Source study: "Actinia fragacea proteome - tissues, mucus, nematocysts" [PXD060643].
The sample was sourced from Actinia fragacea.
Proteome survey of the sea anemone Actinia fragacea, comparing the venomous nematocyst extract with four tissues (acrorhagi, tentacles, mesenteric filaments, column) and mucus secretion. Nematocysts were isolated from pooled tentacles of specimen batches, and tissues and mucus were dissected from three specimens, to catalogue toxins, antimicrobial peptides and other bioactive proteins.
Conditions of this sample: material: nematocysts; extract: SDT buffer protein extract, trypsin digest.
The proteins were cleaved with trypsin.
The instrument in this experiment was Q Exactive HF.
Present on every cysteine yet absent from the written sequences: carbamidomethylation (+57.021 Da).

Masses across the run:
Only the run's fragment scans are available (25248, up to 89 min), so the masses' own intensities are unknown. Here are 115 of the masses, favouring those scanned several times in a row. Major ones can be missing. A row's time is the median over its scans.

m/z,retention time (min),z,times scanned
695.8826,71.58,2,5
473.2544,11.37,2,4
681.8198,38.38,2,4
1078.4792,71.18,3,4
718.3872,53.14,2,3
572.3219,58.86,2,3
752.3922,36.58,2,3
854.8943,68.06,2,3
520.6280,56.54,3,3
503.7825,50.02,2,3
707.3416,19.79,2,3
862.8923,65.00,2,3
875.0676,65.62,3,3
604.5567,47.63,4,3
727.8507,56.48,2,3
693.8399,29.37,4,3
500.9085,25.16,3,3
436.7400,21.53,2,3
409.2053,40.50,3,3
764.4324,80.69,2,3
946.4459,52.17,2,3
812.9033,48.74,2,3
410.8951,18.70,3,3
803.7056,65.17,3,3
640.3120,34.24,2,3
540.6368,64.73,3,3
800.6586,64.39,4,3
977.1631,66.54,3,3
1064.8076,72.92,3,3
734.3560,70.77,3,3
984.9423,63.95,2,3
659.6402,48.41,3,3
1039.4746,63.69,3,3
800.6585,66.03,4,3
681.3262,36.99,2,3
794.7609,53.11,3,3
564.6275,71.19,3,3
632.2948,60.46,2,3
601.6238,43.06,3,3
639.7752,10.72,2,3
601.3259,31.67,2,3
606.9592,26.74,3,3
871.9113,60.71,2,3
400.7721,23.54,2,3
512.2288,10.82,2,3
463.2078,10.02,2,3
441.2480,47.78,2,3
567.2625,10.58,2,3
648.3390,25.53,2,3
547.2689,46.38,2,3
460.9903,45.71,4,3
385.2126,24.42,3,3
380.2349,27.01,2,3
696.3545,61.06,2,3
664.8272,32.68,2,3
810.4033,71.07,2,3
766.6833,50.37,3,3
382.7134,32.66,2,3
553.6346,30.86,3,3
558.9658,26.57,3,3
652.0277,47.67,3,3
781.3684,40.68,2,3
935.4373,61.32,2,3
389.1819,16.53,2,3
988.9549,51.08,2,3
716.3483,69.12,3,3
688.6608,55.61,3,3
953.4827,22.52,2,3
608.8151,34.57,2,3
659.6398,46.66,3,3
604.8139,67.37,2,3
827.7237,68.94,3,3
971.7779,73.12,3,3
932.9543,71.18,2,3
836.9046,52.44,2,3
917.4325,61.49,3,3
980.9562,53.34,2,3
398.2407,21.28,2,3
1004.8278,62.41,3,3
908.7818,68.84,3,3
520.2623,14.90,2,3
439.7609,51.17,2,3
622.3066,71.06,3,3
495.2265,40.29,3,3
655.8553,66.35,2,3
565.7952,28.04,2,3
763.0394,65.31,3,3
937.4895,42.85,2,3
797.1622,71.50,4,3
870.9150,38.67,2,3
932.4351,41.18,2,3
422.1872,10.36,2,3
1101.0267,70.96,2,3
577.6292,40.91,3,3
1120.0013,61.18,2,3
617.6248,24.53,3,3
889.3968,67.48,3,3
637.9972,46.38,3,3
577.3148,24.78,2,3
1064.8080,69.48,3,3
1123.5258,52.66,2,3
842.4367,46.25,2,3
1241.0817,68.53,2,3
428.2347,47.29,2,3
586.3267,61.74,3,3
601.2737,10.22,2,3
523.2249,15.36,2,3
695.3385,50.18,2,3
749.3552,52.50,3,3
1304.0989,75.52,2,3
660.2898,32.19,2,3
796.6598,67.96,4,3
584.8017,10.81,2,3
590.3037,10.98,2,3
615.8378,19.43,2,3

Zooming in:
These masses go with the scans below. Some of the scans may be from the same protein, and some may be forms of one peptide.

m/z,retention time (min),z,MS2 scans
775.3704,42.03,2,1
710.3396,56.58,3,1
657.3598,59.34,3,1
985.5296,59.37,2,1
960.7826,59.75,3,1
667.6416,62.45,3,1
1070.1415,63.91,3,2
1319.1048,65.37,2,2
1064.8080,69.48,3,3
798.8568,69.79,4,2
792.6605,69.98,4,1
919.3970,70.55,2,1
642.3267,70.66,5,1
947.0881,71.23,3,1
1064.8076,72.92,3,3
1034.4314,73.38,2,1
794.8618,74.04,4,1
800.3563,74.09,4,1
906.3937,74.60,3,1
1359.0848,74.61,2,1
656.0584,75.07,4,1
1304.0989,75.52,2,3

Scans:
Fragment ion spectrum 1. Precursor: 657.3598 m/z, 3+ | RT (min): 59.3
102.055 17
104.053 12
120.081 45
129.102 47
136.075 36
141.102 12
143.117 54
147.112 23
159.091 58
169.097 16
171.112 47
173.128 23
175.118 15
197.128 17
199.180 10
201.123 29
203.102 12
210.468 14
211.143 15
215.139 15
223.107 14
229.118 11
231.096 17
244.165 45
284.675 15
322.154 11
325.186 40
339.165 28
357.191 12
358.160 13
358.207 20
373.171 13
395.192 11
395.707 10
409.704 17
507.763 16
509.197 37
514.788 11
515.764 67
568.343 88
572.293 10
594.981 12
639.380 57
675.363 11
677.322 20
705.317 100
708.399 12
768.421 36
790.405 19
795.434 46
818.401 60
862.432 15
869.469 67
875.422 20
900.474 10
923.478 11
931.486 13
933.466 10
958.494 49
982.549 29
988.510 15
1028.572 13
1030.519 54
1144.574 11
Best hit: TAPEEHPILLTEAPLNPK
Estimated confidence: high
Alternatives: nothing close
Fragment matches:
147.112,y1
244.165,y2
358.207,y3
568.343,y5
284.675,y5++
639.380,y6
768.421,y7
869.469,y8
982.549,y9
875.422,b8
988.510,b9
129.102,y1-H2O
325.186,internal-PLN
102.055,E immonium

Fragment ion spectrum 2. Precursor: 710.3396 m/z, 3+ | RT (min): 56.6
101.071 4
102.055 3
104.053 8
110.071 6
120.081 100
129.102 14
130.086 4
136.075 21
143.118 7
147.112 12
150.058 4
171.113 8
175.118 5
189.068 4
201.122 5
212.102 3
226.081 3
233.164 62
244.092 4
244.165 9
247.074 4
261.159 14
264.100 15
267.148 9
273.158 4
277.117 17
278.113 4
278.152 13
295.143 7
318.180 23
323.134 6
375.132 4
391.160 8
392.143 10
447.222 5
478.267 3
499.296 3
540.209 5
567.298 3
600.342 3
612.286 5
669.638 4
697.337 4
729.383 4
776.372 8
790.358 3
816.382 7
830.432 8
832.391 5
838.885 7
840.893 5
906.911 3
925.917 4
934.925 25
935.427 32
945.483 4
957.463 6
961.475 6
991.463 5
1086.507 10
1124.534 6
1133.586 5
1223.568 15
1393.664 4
Best hit: FLGMESAGIHETTYNSIMK
Estimated confidence: high
Alternatives: nothing close
Fragment matches:
147.112,y1
278.152,y2
478.267,y4
957.463,y8
1086.507,y9
1223.568,y10
612.286,y10++
1393.664,y12
697.337,y12++
776.372,y14++
840.893,y15++
934.925,y17++
991.463,y18++
261.159,b2
318.180,b3
129.102,y1-H2O
130.086,y1-NH3
832.391,y15-NH3++
925.917,y17-H2O++
233.164,a2
143.118,internal-LG-CO
171.113,internal-LG
189.068,internal-GM
201.122,internal-SI
278.113,internal-YN
102.055,E immonium
104.053,M immonium
110.071,H immonium
120.081,F immonium
136.075,Y immonium
935.427,y17++ isotope

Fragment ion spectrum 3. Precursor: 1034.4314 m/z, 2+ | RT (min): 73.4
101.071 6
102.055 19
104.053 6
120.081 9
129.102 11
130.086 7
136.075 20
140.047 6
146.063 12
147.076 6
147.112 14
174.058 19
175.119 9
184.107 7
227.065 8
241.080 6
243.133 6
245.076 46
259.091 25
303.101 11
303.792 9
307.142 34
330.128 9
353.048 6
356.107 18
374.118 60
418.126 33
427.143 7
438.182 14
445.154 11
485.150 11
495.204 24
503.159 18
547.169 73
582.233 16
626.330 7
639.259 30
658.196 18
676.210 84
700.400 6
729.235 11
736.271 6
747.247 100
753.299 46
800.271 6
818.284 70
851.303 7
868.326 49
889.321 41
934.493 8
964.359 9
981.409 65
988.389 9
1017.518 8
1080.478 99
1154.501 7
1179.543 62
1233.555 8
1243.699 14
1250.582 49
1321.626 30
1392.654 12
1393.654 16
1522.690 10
Best hit: M[+15.9949]EDEEPAAVVLDNGSGMCK
Estimated confidence: medium
Alternatives: M[+15.9949]EDEEAPAVVLDNGSGMCK, very low
Fragment matches (first sequence):
147.112,y1
307.142,y2
438.182,y3
495.204,y4
582.233,y5
639.259,y6
753.299,y7
868.326,y8
981.409,y9
1080.478,y10
1179.543,y11
1250.582,y12
1321.626,y13
747.247,b6
818.284,b7
889.321,b8
988.389,b9
129.102,y1-H2O
130.086,y1-NH3
736.271,y7-NH3
851.303,y8-NH3
1233.555,y12-NH3
729.235,b6-H2O
800.271,b7-H2O
227.065,internal-ED-H2O
241.080,internal-EE-H2O
245.076,internal-ED
259.091,internal-EE
356.107,internal-EDE-H2O
374.118,internal-EDE
503.159,internal-EDEE
102.055,E immonium
104.053,M immonium

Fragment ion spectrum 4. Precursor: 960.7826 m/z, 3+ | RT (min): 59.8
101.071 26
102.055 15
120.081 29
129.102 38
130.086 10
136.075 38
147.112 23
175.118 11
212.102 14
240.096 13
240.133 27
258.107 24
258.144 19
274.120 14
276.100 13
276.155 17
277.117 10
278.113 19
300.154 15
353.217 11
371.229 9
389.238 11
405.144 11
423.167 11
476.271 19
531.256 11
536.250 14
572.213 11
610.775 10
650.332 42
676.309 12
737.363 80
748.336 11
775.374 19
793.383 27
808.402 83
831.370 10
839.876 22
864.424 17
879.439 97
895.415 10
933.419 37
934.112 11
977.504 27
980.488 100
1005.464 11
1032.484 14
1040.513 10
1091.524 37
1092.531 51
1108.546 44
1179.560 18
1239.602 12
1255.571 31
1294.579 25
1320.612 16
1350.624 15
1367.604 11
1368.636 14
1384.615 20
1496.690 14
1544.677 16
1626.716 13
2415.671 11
Best hit: EKLCYVALDFEQEM[+15.9949]QTAASSSSLEK
Estimated confidence: high
Alternatives: nothing close
Fragment matches:
147.112,y1
276.155,y2
389.238,y3
476.271,y4
650.332,y6
737.363,y7
808.402,y8
879.439,y9
980.488,y10
1108.546,y11
1255.571,y12
1384.615,y13
258.144,b2
371.229,b3
531.256,b4
793.383,b6
864.424,b7
977.504,b8
1092.531,b9
1239.602,b10
1368.636,b11
1496.690,b12
1367.604,b24++
129.102,y1-H2O
130.086,y1-NH3
1091.524,y11-NH3
748.336,y14-NH3++
240.133,b2-H2O
353.217,b3-H2O
676.309,b5-H2O
775.374,b6-H2O
1350.624,b11-H2O
1294.579,b23-NH3++
102.055,a1
240.096,internal-EQ-H2O
258.107,internal-EQ
274.120,internal-LC
276.100,internal-M[+15.9949]Q
277.117,internal-FE
300.154,internal-ALD
405.144,internal-QEM[+15.9949]
423.167,internal-CYV
536.250,internal-LCYV
101.071,Q immonium
120.081,F immonium
136.075,Y immonium

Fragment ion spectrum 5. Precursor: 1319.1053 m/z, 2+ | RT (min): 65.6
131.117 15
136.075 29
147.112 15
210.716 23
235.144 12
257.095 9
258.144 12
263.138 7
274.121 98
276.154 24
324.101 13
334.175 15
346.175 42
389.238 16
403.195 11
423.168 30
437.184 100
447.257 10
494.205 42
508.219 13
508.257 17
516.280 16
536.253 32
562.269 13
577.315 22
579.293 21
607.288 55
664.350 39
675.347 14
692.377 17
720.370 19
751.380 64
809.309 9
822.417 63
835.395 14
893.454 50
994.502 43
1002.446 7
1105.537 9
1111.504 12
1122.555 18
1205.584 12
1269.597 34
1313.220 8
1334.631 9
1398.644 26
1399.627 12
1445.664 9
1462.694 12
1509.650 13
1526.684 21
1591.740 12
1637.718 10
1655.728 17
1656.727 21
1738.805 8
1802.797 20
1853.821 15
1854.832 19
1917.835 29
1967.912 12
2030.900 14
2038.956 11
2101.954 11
Best hit: none found

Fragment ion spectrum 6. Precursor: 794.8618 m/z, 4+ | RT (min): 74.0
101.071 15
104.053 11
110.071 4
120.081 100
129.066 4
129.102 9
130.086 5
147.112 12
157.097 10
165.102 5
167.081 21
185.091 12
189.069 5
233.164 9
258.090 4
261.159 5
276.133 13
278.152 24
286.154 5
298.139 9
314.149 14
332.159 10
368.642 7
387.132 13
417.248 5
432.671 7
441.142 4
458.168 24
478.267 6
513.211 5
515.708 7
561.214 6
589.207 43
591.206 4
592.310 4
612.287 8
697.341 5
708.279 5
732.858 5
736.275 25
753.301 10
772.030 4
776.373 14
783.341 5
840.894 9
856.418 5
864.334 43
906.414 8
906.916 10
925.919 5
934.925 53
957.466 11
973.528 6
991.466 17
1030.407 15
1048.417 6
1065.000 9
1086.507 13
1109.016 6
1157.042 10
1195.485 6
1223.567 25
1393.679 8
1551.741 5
Compared with scan 2, the neutral mass is about 1047.42 Da heavier. Recurring here: scan 2's y10, y10++, y12, y12++, y14++, y15++, y17++ and y18++.
Best hit: CPEAMFQPSFLGMESAGIHETTYNSIMK
Estimated confidence: high
Alternatives: nothing close
Fragment matches:
147.112,y1
278.152,y2
478.267,y4
592.310,y5
856.418,y7
957.466,y8
1086.507,y9
1223.567,y10
612.287,y10++
1393.679,y12
697.341,y12++
732.858,y13++
1551.741,y14
776.373,y14++
840.894,y15++
906.414,y16++
934.925,y17++
991.466,y18++
1065.000,y19++
1157.042,y21++
258.090,b2
387.132,b3
458.168,b4
589.207,b5
736.275,b6
864.334,b7
1048.417,b9
1195.485,b10
129.102,y1-H2O
130.086,y1-NH3
925.919,y17-H2O++
1030.407,b9-H2O
561.214,a5
708.279,a6
129.066,internal-AG
157.097,internal-PS-CO
167.081,internal-PS-H2O
185.091,internal-PS
189.069,internal-GM
233.164,internal-FL-CO
261.159,internal-FL
276.133,internal-FQ
298.139,internal-PEA
314.149,internal-PSF-H2O
332.159,internal-PSF
101.071,Q immonium
104.053,M immonium
110.071,H immonium
120.081,F immonium
906.916,y16++ isotope

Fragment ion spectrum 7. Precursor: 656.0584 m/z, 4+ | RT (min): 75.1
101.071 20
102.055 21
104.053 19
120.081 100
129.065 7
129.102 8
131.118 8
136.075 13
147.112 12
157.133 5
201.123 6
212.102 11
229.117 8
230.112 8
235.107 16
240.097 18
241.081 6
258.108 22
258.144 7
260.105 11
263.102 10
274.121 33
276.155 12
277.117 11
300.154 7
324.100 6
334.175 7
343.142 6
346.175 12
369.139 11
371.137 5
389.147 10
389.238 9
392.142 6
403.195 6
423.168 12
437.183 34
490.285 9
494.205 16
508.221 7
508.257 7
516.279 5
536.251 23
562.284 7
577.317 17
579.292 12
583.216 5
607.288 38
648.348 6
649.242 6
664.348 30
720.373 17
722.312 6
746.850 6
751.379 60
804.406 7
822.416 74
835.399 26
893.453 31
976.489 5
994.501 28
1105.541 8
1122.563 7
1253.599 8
Best hit: unidentified

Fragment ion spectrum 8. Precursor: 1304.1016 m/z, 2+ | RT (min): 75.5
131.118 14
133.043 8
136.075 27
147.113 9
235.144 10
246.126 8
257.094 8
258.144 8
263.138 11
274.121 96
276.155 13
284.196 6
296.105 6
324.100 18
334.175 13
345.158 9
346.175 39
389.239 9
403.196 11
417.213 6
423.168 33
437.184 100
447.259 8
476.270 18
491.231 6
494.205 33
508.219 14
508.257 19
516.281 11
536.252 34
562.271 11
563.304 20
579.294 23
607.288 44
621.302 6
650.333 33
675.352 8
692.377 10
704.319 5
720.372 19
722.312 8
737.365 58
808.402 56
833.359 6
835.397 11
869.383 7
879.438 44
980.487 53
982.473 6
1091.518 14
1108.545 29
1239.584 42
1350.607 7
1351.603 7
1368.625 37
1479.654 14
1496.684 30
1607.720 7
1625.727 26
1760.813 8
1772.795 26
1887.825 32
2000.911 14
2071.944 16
Compared with scan 4, the neutral mass is about 273.14 Da lighter. Shared peaks include that scan's y3, y4, y6, y7, y8, y9, y10 and y11.
Best hit: LCYVALDFEQEMQTAASSSSLEK
Estimated confidence: high
Alternatives: nothing close
Fragment matches:
147.113,y1
276.155,y2
389.239,y3
476.270,y4
563.304,y5
650.333,y6
737.365,y7
808.402,y8
879.438,y9
980.487,y10
1108.545,y11
1496.684,y14
1625.727,y15
1772.795,y16
1887.825,y17
2000.911,y18
2071.944,y19
274.121,b2
437.184,b3
536.252,b4
607.288,b5
720.372,b6
835.397,b7
982.473,b8
258.144,y2-H2O
1091.518,y11-NH3
1479.654,y14-NH3
1607.720,y15-H2O
1350.607,b11-H2O
246.126,a2
508.257,a4
579.294,a5
692.377,a6
235.144,internal-YV-CO
263.138,internal-YV
284.196,internal-VAL
296.105,internal-CY-CO
324.100,internal-CY
334.175,internal-YVA
423.168,internal-CYV
447.259,internal-YVAL
494.205,internal-CYVA
133.043,C(cam) immonium
136.075,Y immonium
1351.603,b11-H2O isotope

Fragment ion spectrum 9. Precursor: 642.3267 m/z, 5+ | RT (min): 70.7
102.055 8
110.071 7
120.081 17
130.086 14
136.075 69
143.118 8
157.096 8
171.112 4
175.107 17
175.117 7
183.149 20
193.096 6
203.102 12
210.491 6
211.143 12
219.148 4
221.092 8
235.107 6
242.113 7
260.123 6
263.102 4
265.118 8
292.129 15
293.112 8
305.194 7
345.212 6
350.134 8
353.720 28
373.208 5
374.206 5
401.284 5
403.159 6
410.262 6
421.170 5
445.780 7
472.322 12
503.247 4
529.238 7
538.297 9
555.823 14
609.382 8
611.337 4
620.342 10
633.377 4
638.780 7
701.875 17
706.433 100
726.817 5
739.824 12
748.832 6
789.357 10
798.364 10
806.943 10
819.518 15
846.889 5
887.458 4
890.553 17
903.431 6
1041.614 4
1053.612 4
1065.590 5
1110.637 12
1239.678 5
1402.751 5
Best hit: TTGIVFDSGDGVSHTVPIYEGYALPHAILR + a sodium ion in place of a proton (+21.982 Da) (site open)
Estimated confidence: fairly high
Alternatives: nothing close
Fragment matches:
175.117,y1
401.284,y3
472.322,y4
609.382,y5
305.194,y5++
706.433,y6
353.720,y6++
819.518,y7
410.262,y7++
890.553,y8
445.780,y8++
1053.612,y9
1110.637,y10
555.823,y10++
1239.678,y11
620.342,y11++
1402.751,y12
701.875,y12++
806.943,y14++
538.297,y14+++
203.102,b2
260.123,b3
373.208,b4
748.832,b15++
798.364,b16++
846.889,b17++
903.431,b18++
611.337,y11-H2O++
242.113,b3-H2O
739.824,b15-H2O++
789.357,b16-H2O++
175.107,a2
345.212,a4
143.118,internal-GI-CO
157.096,internal-GV
171.112,internal-GI
183.149,internal-PI-CO
193.096,internal-GY-CO
211.143,internal-PI
221.092,internal-GY
235.107,internal-YA
265.118,internal-YE-CO
292.129,internal-GYA
293.112,internal-YE
350.134,internal-YEG
374.206,internal-PIY
421.170,internal-EGYA
503.247,internal-PIYE
102.055,E immonium
110.071,H immonium
120.081,F immonium
136.075,Y immonium

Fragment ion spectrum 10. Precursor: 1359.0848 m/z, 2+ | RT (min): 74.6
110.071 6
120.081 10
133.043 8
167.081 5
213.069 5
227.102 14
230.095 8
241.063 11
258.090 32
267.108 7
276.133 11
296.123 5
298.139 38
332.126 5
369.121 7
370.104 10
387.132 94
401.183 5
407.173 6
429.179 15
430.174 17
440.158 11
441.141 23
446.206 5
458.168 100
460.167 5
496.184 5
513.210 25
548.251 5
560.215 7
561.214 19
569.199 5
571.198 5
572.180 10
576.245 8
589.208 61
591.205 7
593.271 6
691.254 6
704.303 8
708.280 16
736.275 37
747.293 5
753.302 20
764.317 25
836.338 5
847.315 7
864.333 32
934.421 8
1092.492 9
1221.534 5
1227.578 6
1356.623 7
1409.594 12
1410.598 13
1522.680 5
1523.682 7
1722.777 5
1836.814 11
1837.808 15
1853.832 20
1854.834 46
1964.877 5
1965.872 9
Against scan 6, this peptide measures about 459.26 Da lighter. Recurring here: scan 6's b2, b3, b4, b5, b6 and b7. Shifted by that mass: scan 6's y10 to 764.317 (y6 here), y12 to 934.421 (y8 here), y14 to 1092.492 (y10 here).
Best hit: CPEAMFQPSFLGMESAGIHETTYN
Estimated confidence: high
Alternatives: nothing close
Fragment matches:
296.123,y2
764.317,y6
934.421,y8
1092.492,y10
1221.534,y11
1409.594,y13
1522.680,y14
1853.832,y17
258.090,b2
387.132,b3
458.168,b4
589.208,b5
736.275,b6
864.333,b7
747.293,y6-NH3
1836.814,y17-NH3
1964.877,y18-NH3
369.121,b3-H2O
440.158,b4-H2O
571.198,b5-H2O
847.315,b7-NH3
133.043,a1
230.095,a2
430.174,a4
561.214,a5
708.280,a6
836.338,a7
227.102,internal-PE
267.108,internal-HE
276.133,internal-FQ
298.139,internal-PEA
332.126,internal-EAM
407.173,internal-MFQ
429.179,internal-PEAM
576.245,internal-PEAMF
704.303,internal-PEAMFQ
110.071,H immonium
120.081,F immonium
1410.598,y13 isotope
1523.682,y14 isotope
1837.808,y17-NH3 isotope
1965.872,y18-NH3 isotope

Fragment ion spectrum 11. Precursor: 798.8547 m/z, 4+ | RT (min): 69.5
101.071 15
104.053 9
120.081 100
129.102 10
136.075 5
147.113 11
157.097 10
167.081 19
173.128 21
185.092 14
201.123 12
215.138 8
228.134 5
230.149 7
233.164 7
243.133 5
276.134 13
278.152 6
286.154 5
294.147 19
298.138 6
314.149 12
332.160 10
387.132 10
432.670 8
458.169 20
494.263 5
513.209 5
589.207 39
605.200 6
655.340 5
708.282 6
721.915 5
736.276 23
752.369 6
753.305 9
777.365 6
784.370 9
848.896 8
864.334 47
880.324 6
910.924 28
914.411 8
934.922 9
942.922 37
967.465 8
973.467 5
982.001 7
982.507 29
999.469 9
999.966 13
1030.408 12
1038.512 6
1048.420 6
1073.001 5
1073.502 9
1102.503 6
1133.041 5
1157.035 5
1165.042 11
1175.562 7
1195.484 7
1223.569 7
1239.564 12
Against scan 6, this peptide measures about 15.97 Da heavier. Shared peaks include that scan's b3, b4, b5, b6, b7, b9, b10 and y1. Moved by the same mass, divided by the ion's charge: that scan's y9 to 1102.503, y10 to 1239.564, y14++ to 784.370, y15++ to 848.896, y16++ to 914.411.
Best hit: CPEAMFQPSFLGMESAGIHETTYNSIM[+15.9949]K
Estimated confidence: fairly high
Alternatives: nothing close
Fragment matches:
147.113,y1
294.147,y2
494.263,y4
973.467,y8
1102.503,y9
1239.564,y10
784.370,y14++
848.896,y15++
914.411,y16++
942.922,y17++
999.469,y18++
1073.001,y19++
1165.042,y21++
387.132,b3
458.169,b4
589.207,b5
736.276,b6
864.334,b7
1048.420,b9
1195.484,b10
129.102,y1-H2O
230.149,y2-CH4SO
1038.512,y9-CH4SO
1175.562,y10-CH4SO
752.369,y14-CH4SO++
910.924,y17-CH4SO++
967.465,y18-CH4SO++
1133.041,y21-CH4SO++
1030.408,b9-H2O
708.282,a6
157.097,internal-PS-CO
167.081,internal-PS-H2O
173.128,internal-SI-CO
185.092,internal-PS
201.123,internal-SI
276.134,internal-FQ
298.138,internal-PEA
314.149,internal-PSF-H2O
332.160,internal-PSF
101.071,Q immonium
104.053,M immonium
120.081,F immonium
136.075,Y immonium
999.966,y18++ isotope
1073.502,y19++ isotope

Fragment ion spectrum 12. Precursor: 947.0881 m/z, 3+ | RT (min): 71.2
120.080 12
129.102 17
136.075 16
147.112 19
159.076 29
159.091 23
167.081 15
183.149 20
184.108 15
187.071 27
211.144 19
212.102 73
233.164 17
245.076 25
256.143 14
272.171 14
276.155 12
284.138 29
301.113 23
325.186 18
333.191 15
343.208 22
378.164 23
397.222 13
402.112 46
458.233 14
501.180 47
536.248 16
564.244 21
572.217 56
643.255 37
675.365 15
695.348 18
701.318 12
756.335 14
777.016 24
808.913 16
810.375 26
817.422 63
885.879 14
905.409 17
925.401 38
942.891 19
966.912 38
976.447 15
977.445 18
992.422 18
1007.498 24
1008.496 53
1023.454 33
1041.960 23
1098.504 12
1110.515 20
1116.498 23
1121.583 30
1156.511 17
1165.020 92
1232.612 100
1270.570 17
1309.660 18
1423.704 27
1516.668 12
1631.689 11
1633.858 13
Best hit: ADDDIAALVIDN[+0.9840]GSGM[+15.9949]CKAGFAGDDAPR
Estimated confidence: medium
Alternatives: nothing close
Fragment matches:
272.171,y2
343.208,y3
458.233,y4
701.318,y7
905.409,y9
976.447,y10
187.071,b2
159.076,a2
120.080,F immonium
977.445,y10 isotope

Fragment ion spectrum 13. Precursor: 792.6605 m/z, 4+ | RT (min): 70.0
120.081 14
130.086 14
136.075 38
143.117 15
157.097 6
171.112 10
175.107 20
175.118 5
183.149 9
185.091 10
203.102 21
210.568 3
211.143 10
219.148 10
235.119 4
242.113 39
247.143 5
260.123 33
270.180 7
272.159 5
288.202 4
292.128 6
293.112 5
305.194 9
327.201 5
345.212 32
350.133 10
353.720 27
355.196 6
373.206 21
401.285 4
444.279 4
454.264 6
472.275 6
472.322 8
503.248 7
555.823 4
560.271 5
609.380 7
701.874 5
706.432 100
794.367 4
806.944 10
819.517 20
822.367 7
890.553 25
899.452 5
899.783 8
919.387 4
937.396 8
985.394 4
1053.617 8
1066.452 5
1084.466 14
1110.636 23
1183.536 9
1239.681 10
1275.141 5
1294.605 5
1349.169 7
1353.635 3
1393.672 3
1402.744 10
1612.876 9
Best hit: TTGIVFDS[-18.0106]GDGVSHTVPIYEGYALPHAILR
Estimated confidence: very low
Alternatives: TTGIVFDSGDGVS[-18.0106]HTVPIYEGYALPHAILR, very low; TTGIVFD[-18.0106]SGDGVSHTVPIYEGYALPHAILR, very low; TTGIVFDSGD[-18.0106]GVSHTVPIYEGYALPHAILR, very low
Fragment matches (first sequence):
175.118,y1
288.202,y2
401.285,y3
472.322,y4
609.380,y5
305.194,y5++
706.432,y6
353.720,y6++
819.517,y7
890.553,y8
1053.617,y9
1110.636,y10
555.823,y10++
1239.681,y11
1402.744,y12
701.874,y12++
1612.876,y14
806.944,y14++
1275.141,y24++
203.102,b2
260.123,b3
373.206,b4
472.275,b5
185.091,b2-H2O
242.113,b3-H2O
355.196,b4-H2O
454.264,b5-H2O
175.107,a2
345.212,a4
444.279,a5
143.117,internal-GI-CO
157.097,internal-GV
171.112,internal-GI
183.149,internal-PI-CO
211.143,internal-PI
219.148,internal-VF-CO
235.119,internal-PH
247.143,internal-VF
270.180,internal-GIV
272.159,internal-TGI
292.128,internal-GYA
293.112,internal-YE
350.133,internal-YEG
503.248,internal-PIYE
560.271,internal-PIYEG
120.081,F immonium
136.075,Y immonium

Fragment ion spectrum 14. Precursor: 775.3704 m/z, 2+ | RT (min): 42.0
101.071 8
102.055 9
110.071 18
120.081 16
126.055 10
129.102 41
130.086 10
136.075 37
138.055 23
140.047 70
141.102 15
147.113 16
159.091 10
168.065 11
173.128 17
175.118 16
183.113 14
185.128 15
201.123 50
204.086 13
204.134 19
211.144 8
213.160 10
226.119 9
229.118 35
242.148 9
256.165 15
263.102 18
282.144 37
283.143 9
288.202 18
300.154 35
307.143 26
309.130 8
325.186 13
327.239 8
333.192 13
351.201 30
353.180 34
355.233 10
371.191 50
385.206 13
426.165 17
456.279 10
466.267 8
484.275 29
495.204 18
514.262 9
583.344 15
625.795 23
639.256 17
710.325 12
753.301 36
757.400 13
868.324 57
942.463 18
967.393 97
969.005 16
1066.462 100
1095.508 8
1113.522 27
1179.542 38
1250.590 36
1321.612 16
Best hit: EVAALVVDNGSGMCK
Estimated confidence: high
Alternatives: nothing close
Fragment matches:
147.113,y1
307.143,y2
495.204,y4
639.256,y6
753.301,y7
868.324,y8
967.393,y9
1066.462,y10
1179.542,y11
1250.590,y12
625.795,y12++
1321.612,y13
229.118,b2
300.154,b3
371.191,b4
484.275,b5
583.344,b6
129.102,y1-H2O
130.086,y1-NH3
282.144,b3-H2O
353.180,b4-H2O
466.267,b5-H2O
102.055,a1
201.123,a2
456.279,a5
185.128,internal-AL
213.160,internal-LV
242.148,internal-VAA
256.165,internal-AAL
355.233,internal-VAAL

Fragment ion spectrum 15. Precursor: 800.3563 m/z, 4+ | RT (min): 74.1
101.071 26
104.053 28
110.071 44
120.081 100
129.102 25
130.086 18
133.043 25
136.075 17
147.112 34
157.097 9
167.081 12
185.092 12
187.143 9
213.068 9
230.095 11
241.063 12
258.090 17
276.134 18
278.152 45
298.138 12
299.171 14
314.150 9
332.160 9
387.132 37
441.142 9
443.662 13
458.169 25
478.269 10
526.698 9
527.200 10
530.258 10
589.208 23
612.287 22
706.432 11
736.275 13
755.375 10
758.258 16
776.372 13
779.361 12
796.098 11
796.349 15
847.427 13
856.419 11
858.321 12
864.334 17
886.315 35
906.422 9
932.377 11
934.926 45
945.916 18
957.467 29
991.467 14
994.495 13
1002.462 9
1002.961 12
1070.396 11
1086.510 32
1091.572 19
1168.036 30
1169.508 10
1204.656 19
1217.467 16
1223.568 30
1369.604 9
Best hit: unknown

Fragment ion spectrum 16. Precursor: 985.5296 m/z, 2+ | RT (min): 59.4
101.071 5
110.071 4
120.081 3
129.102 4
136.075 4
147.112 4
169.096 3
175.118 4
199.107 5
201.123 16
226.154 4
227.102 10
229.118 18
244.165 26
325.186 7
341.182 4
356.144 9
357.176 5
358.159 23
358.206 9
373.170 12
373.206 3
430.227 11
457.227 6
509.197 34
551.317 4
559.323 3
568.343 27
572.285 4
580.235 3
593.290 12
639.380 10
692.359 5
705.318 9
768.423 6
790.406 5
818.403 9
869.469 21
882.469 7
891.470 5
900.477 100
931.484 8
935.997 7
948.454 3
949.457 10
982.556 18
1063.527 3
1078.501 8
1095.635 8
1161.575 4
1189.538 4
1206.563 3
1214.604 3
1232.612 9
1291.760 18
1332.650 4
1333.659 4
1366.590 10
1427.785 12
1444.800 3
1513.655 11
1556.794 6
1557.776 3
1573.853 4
Same neutral mass as scan 1, in a different charge state and at about the same time. Shared peaks include scan 1's y1, y2, y3, y5, y6, y7, y8 and y9.
Best hit: TAPEEHPILLTEAPLNPK
Estimated confidence: high
Alternatives: nothing close
Fragment matches:
147.112,y1
244.165,y2
358.206,y3
568.343,y5
639.380,y6
768.423,y7
869.469,y8
982.556,y9
1095.635,y10
129.102,y1-H2O
226.154,y2-H2O
341.182,y3-NH3
551.317,y5-NH3
325.186,internal-PLN
356.144,internal-PEE
110.071,H immonium

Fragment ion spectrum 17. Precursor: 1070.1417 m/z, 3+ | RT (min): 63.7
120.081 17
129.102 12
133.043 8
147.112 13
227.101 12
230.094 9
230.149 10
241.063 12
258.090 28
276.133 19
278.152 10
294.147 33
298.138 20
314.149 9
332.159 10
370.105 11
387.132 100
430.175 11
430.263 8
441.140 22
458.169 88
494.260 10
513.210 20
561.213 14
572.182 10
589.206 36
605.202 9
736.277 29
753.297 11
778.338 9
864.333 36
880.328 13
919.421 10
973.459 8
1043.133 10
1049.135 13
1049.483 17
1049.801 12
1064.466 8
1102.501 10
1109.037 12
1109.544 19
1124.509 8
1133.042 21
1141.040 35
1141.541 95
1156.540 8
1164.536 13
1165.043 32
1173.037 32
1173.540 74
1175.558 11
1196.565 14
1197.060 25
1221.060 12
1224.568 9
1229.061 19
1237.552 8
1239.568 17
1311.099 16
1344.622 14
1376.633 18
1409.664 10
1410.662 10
Relative to scan 11, the neutral mass is about 16.01 Da heavier. The peaks in common include that scan's b6, b7, y1, y2, y4, y8, y9 and y10. Moved by the same mass, divided by the ion's charge: that scan's y21++ to 1173.037.
Best hit: CPEAMFQPSFLGM[+15.9949]ESAGIHETTYNSIM[+15.9949]K
Estimated confidence: high
Alternatives: nothing close
Fragment matches:
147.112,y1
294.147,y2
494.260,y4
973.459,y8
1102.501,y9
1239.568,y10
1409.664,y12
1124.509,y20++
1173.037,y21++
258.090,b2
387.132,b3
458.169,b4
589.206,b5
736.277,b6
864.333,b7
129.102,y1-H2O
230.149,y2-CH4SO
430.263,y4-CH4SO
1175.558,y10-CH4SO
1141.040,y21-CH4SO++
1164.536,y21-NH3++
133.043,a1
230.094,a2
430.175,a4
561.213,a5
1064.466,prec-NH3+++
227.101,internal-PE
276.133,internal-FQ
298.138,internal-PEA
314.149,internal-PSF-H2O
332.159,internal-PSF
120.081,F immonium
1165.043,y21-NH3++ isotope
1173.540,y21++ isotope
1410.662,y12 isotope

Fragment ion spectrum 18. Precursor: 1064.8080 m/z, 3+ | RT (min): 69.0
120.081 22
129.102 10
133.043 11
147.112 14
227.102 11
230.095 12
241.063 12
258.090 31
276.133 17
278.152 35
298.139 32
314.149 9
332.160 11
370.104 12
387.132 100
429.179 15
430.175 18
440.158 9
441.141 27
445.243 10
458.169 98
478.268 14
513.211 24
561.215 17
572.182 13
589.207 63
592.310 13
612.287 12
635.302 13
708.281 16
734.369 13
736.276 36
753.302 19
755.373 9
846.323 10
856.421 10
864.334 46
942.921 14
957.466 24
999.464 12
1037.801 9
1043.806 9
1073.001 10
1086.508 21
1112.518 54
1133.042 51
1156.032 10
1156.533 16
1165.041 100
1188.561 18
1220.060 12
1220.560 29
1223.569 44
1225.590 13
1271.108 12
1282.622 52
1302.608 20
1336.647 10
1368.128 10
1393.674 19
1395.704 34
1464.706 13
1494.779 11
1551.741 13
Same neutral mass as scan 11, at another charge. A modification may sit on another residue here, which would move the fragments between the two sites. Recurring here: scan 11's b5, b6, b7, y1, y17++, y18++, y19++ and y21++.
Best hit: CPEAMFQPSFLGM[+15.9949]ESAGIHETTYNSIMK
Estimated confidence: high
Alternatives: nothing close
Fragment matches:
147.112,y1
278.152,y2
478.268,y4
592.310,y5
755.373,y6
856.421,y7
957.466,y8
1086.508,y9
1223.569,y10
612.287,y10++
1336.647,y11
1393.674,y12
1464.706,y13
1551.741,y14
942.921,y17++
999.464,y18++
1073.001,y19++
1165.041,y21++
1302.608,y23++
1368.128,y24++
258.090,b2
387.132,b3
458.169,b4
589.207,b5
736.276,b6
864.334,b7
129.102,y1-H2O
1133.042,y21-CH4SO++
1156.032,y21-H2O++
1156.533,y21-NH3++
1220.060,y22-H2O++
1220.560,y22-NH3++
440.158,b4-H2O
846.323,b7-H2O
133.043,a1
230.095,a2
430.175,a4
561.215,a5
708.281,a6
227.102,internal-PE
276.133,internal-FQ
298.139,internal-PEA
314.149,internal-PSF-H2O
332.160,internal-PSF
429.179,internal-PEAM
445.243,internal-PSFL
120.081,F immonium

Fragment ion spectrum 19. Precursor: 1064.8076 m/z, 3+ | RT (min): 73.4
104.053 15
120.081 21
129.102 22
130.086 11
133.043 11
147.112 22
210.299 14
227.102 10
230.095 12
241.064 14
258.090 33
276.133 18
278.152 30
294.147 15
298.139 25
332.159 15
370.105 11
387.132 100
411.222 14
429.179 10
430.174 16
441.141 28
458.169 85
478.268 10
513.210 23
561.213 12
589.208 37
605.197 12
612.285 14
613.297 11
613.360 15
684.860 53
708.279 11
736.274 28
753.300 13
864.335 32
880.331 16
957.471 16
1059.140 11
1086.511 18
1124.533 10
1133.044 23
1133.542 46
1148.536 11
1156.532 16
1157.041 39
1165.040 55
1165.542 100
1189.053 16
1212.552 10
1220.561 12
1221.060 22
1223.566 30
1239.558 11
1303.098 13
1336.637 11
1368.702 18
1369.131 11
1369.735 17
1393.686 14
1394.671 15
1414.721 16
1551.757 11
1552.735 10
Same precursor as scan 18, but 4 min later. Recurring here: scan 18's y1, y2, y4, y8, y9, y10, y10++ and y21++.
Best hit: CPEAMFQPSFLGM[+15.9949]ESAGIHETTYNSIMK
Estimated confidence: high
Alternatives: nothing close
Fragment matches:
147.112,y1
278.152,y2
478.268,y4
957.471,y8
1086.511,y9
1223.566,y10
612.285,y10++
1165.040,y21++
258.090,b2
387.132,b3
458.169,b4
589.208,b5
736.274,b6
864.335,b7
129.102,y1-H2O
130.086,y1-NH3
1133.044,y21-CH4SO++
1156.532,y21-NH3++
1220.561,y22-NH3++
133.043,a1
230.095,a2
430.174,a4
561.213,a5
708.279,a6
1059.140,prec-NH3+++
227.102,internal-PE
276.133,internal-FQ
298.139,internal-PEA
332.159,internal-PSF
429.179,internal-PEAM
104.053,M immonium
120.081,F immonium
1133.542,y21-CH4SO++ isotope
1157.041,y21-NH3++ isotope
1165.542,y21++ isotope
1221.060,y22-NH3++ isotope

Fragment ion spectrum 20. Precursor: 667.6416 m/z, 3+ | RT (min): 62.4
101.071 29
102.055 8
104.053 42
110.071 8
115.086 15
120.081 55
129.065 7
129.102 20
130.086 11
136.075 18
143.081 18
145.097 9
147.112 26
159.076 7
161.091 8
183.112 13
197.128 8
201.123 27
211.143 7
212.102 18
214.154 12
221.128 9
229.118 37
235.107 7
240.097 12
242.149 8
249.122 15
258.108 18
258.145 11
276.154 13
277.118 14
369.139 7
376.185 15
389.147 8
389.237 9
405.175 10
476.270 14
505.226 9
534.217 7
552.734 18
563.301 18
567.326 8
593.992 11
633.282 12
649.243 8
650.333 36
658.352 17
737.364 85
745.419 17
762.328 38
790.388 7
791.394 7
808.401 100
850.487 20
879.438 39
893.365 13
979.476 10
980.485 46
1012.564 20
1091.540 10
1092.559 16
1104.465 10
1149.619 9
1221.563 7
Compared with scan 8, the neutral mass is about 606.29 Da lighter. Shared peaks include scan 8's y3, y4, y5, y6, y7, y8, y9 and y10. Moved by the same mass: scan 8's b7 to 229.118 (b2 here), b8 to 376.185 (b3 here).
Best hit: LDFEQEMQTAASSSSLEK
Estimated confidence: high
Alternatives: nothing close
Fragment matches:
147.112,y1
276.154,y2
389.237,y3
476.270,y4
563.301,y5
650.333,y6
737.364,y7
808.401,y8
879.438,y9
980.485,y10
229.118,b2
376.185,b3
505.226,b4
633.282,b5
762.328,b6
893.365,b7
129.102,y1-H2O
130.086,y1-NH3
258.145,y2-H2O
790.388,y8-H2O
1221.563,y12-H2O
1104.465,b9-H2O
201.123,a2
115.086,internal-AA-CO
143.081,internal-AA
159.076,internal-AS
240.097,internal-EQ-H2O
249.122,internal-FE-CO
258.108,internal-EQ
277.118,internal-FE
389.147,internal-QEM
405.175,internal-FEQ
534.217,internal-FEQE
101.071,Q immonium
102.055,E immonium
104.053,M immonium
120.081,F immonium
791.394,y8-H2O isotope

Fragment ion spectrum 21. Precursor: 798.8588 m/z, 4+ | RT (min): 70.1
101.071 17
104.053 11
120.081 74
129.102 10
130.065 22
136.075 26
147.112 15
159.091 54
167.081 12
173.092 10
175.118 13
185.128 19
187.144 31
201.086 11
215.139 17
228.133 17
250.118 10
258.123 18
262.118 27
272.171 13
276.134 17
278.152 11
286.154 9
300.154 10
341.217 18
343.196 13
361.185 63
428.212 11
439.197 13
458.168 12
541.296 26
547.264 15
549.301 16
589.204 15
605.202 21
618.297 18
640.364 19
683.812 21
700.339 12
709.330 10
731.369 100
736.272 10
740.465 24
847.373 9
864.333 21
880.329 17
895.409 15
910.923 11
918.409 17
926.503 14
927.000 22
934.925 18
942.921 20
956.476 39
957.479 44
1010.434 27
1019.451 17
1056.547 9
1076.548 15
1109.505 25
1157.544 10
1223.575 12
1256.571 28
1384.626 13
The same neutral mass as scan 18, in a different charge state. Shared peaks include scan 18's b5, b6, b7, y1, y2, y8, y10 and y17++.
Best hit: CPEAMFQPSFLGM[+15.9949]ESAGIHETTYNSIMK
Estimated confidence: medium
Alternatives: CPEAM[+15.9949]FQPSFLGMESAGIHETTYNSIMK, very low
Fragment matches (first sequence):
147.112,y1
278.152,y2
957.479,y8
1223.575,y10
942.921,y17++
458.168,b4
589.204,b5
736.272,b6
864.333,b7
129.102,y1-H2O
910.923,y17-CH4SO++
101.071,Q immonium
104.053,M immonium
120.081,F immonium
136.075,Y immonium

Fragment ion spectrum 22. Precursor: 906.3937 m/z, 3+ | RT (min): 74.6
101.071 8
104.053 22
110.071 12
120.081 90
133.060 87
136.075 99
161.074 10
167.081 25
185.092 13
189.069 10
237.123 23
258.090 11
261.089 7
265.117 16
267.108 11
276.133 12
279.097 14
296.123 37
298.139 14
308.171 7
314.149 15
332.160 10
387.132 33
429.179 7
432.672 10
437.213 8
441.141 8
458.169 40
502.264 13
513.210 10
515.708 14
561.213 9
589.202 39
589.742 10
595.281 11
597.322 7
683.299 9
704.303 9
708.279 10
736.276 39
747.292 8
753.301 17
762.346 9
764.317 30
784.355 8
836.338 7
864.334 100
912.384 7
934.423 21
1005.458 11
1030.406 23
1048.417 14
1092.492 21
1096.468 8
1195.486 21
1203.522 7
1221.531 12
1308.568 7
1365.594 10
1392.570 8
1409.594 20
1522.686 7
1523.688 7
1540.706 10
Same neutral mass as scan 10, in a different charge state and at about the same time. Recurring here: scan 10's b7, y2, y6, y8, y10, y11, y13 and y14.
Best hit: CPEAMFQPSFLGMESAGIHETTYN
Estimated confidence: high
Alternatives: nothing close
Fragment matches:
133.060,y1
296.123,y2
764.317,y6
934.423,y8
1005.458,y9
1092.492,y10
1221.531,y11
1409.594,y13
1522.686,y14
258.090,b2
387.132,b3
458.169,b4
736.276,b6
864.334,b7
1048.417,b9
1195.486,b10
1308.568,b11
1365.594,b12
279.097,y2-NH3
747.292,y6-NH3
1203.522,y11-H2O
1392.570,y13-NH3
1030.406,b9-H2O
708.279,a6
836.338,a7
161.074,internal-GM-CO
167.081,internal-PS-H2O
185.092,internal-PS
189.069,internal-GM
237.123,internal-TY-CO
261.089,internal-ME
265.117,internal-TY
267.108,internal-HE
276.133,internal-FQ
298.139,internal-PEA
308.171,internal-GIH
314.149,internal-PSF-H2O
332.160,internal-PSF
429.179,internal-PEAM
437.213,internal-GIHE
502.264,internal-PSFLG
704.303,internal-PEAMFQ
101.071,Q immonium
104.053,M immonium
110.071,H immonium
120.081,F immonium
136.075,Y immonium
1523.688,y14 isotope

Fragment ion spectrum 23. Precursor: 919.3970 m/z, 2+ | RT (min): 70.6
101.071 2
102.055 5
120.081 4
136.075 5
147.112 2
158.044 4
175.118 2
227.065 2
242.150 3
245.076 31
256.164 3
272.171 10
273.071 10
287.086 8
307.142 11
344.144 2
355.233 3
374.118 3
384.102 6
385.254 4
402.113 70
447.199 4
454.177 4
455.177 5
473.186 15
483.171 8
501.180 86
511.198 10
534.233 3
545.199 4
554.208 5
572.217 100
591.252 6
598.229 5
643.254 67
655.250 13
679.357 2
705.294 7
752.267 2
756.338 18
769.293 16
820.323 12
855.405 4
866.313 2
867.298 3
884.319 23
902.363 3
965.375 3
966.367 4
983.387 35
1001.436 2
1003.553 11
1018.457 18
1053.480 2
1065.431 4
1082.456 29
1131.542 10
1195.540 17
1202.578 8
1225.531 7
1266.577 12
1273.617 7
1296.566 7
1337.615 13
Best hit: [+42.0106]-DDEVAALVVDNGSGM[+15.9949]CK
Estimated confidence: high
Alternatives: nothing close
Fragment matches:
147.112,y1
307.142,y2
454.177,y3
511.198,y4
598.229,y5
655.250,y6
769.293,y7
884.319,y8
983.387,y9
1082.456,y10
1195.540,y11
1266.577,y12
1337.615,y13
158.044,b1
273.071,b2
402.113,b3
501.180,b4
572.217,b5
643.254,b6
756.338,b7
855.405,b8
447.199,y4-CH4SO
534.233,y5-CH4SO
591.252,y6-CH4SO
705.294,y7-CH4SO
752.267,y7-NH3
820.323,y8-CH4SO
866.313,y8-H2O
867.298,y8-NH3
965.375,y9-H2O
966.367,y9-NH3
1018.457,y10-CH4SO
1065.431,y10-NH3
1131.542,y11-CH4SO
1202.578,y12-CH4SO
1273.617,y13-CH4SO
384.102,b3-H2O
483.171,b4-H2O
554.208,b5-H2O
245.076,a2
374.118,a3
473.186,a4
242.150,internal-VAA
256.164,internal-AAL
344.144,internal-DEV
355.233,internal-VAAL
102.055,E immonium

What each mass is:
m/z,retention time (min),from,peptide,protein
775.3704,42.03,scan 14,EVAALVVDNGSGMCK,"a variant or close relative of Actin, cytoplasmic-like (A0A6P8IJM9)"
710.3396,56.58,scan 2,FLGMESAGIHETTYNSIMK,"a variant or close relative of Actin, cytoplasmic-like (A0A6P8IJM9)"
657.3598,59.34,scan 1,TAPEEHPILLTEAPLNPK,"a variant or close relative of Actin, cytoplasmic-like (A0A6P8IJM9)"
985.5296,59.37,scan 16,TAPEEHPILLTEAPLNPK,"a variant or close relative of Actin, cytoplasmic-like (A0A6P8IJM9)"
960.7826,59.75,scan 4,EKLCYVALDFEQEM[+15.9949]QTAASSSSLEK,"a variant or close relative of Actin, cytoplasmic-like (A0A6P8IJM9)"
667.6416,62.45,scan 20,LDFEQEMQTAASSSSLEK,"a variant or close relative of Actin, cytoplasmic-like (A0A6P8IJM9)"
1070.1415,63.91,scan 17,CPEAMFQPSFLGM[+15.9949]ESAGIHETTYNSIM[+15.9949]K,"a variant or close relative of Actin, cytoplasmic-like (A0A6P8IJM9)"
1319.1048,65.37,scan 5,unknown,-
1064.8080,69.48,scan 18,CPEAMFQPSFLGM[+15.9949]ESAGIHETTYNSIMK,"a variant or close relative of Actin, cytoplasmic-like (A0A6P8IJM9)"
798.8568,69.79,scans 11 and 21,CPEAMFQPSFLGMESAGIHETTYNSIM[+15.9949]K,"a variant or close relative of Actin, cytoplasmic-like (A0A6P8IJM9)"
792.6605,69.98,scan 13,TTGIVFDS[-18.0106]GDGVSHTVPIYEGYALPHAILR (only a guess),"Actin, cytoplasmic-like (A0A6P8IJM9), if the peptide is right"
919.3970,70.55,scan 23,[+42.0106]-DDEVAALVVDNGSGM[+15.9949]CK,"a variant or close relative of Actin, cytoplasmic-like (A0A6P8IJM9)"
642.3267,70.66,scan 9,TTGIVFDSGDGVSHTVPIYEGYALPHAILR + a sodium ion in place of a proton (+21.982 Da) (site open),"Actin, cytoplasmic-like (A0A6P8IJM9)"
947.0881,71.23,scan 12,ADDDIAALVIDN[+0.9840]GSGM[+15.9949]CKAGFAGDDAPR (uncertain),"a variant or close relative of Actin, cytoplasmic-like (A0A6P8IJM9), if the peptide is right"
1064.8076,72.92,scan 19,CPEAMFQPSFLGM[+15.9949]ESAGIHETTYNSIMK,"a variant or close relative of Actin, cytoplasmic-like (A0A6P8IJM9)"
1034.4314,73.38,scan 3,M[+15.9949]EDEEPAAVVLDNGSGMCK (uncertain),-
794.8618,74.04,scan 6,CPEAMFQPSFLGMESAGIHETTYNSIMK,"a variant or close relative of Actin, cytoplasmic-like (A0A6P8IJM9)"
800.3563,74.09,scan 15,unknown,-
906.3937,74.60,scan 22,CPEAMFQPSFLGMESAGIHETTYN,"a variant or close relative of Actin, cytoplasmic-like (A0A6P8IJM9)"
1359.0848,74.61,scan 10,CPEAMFQPSFLGMESAGIHETTYN,"a variant or close relative of Actin, cytoplasmic-like (A0A6P8IJM9)"
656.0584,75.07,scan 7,unknown,-
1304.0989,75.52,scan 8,LCYVALDFEQEMQTAASSSSLEK,"a variant or close relative of Actin, cytoplasmic-like (A0A6P8IJM9)"

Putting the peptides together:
- Scans 1, 2, 4, 6, 8, 9, 10, 11, 14, 16, 17, 18, 19, 20, 21, 22 and 23: 10 peptides of Actin, cytoplasmic-like (LOC116301916, A0A6P8IJM9, Actinia tenebrosa) or of its close relatives. Scans 12 and 13 may belong here too.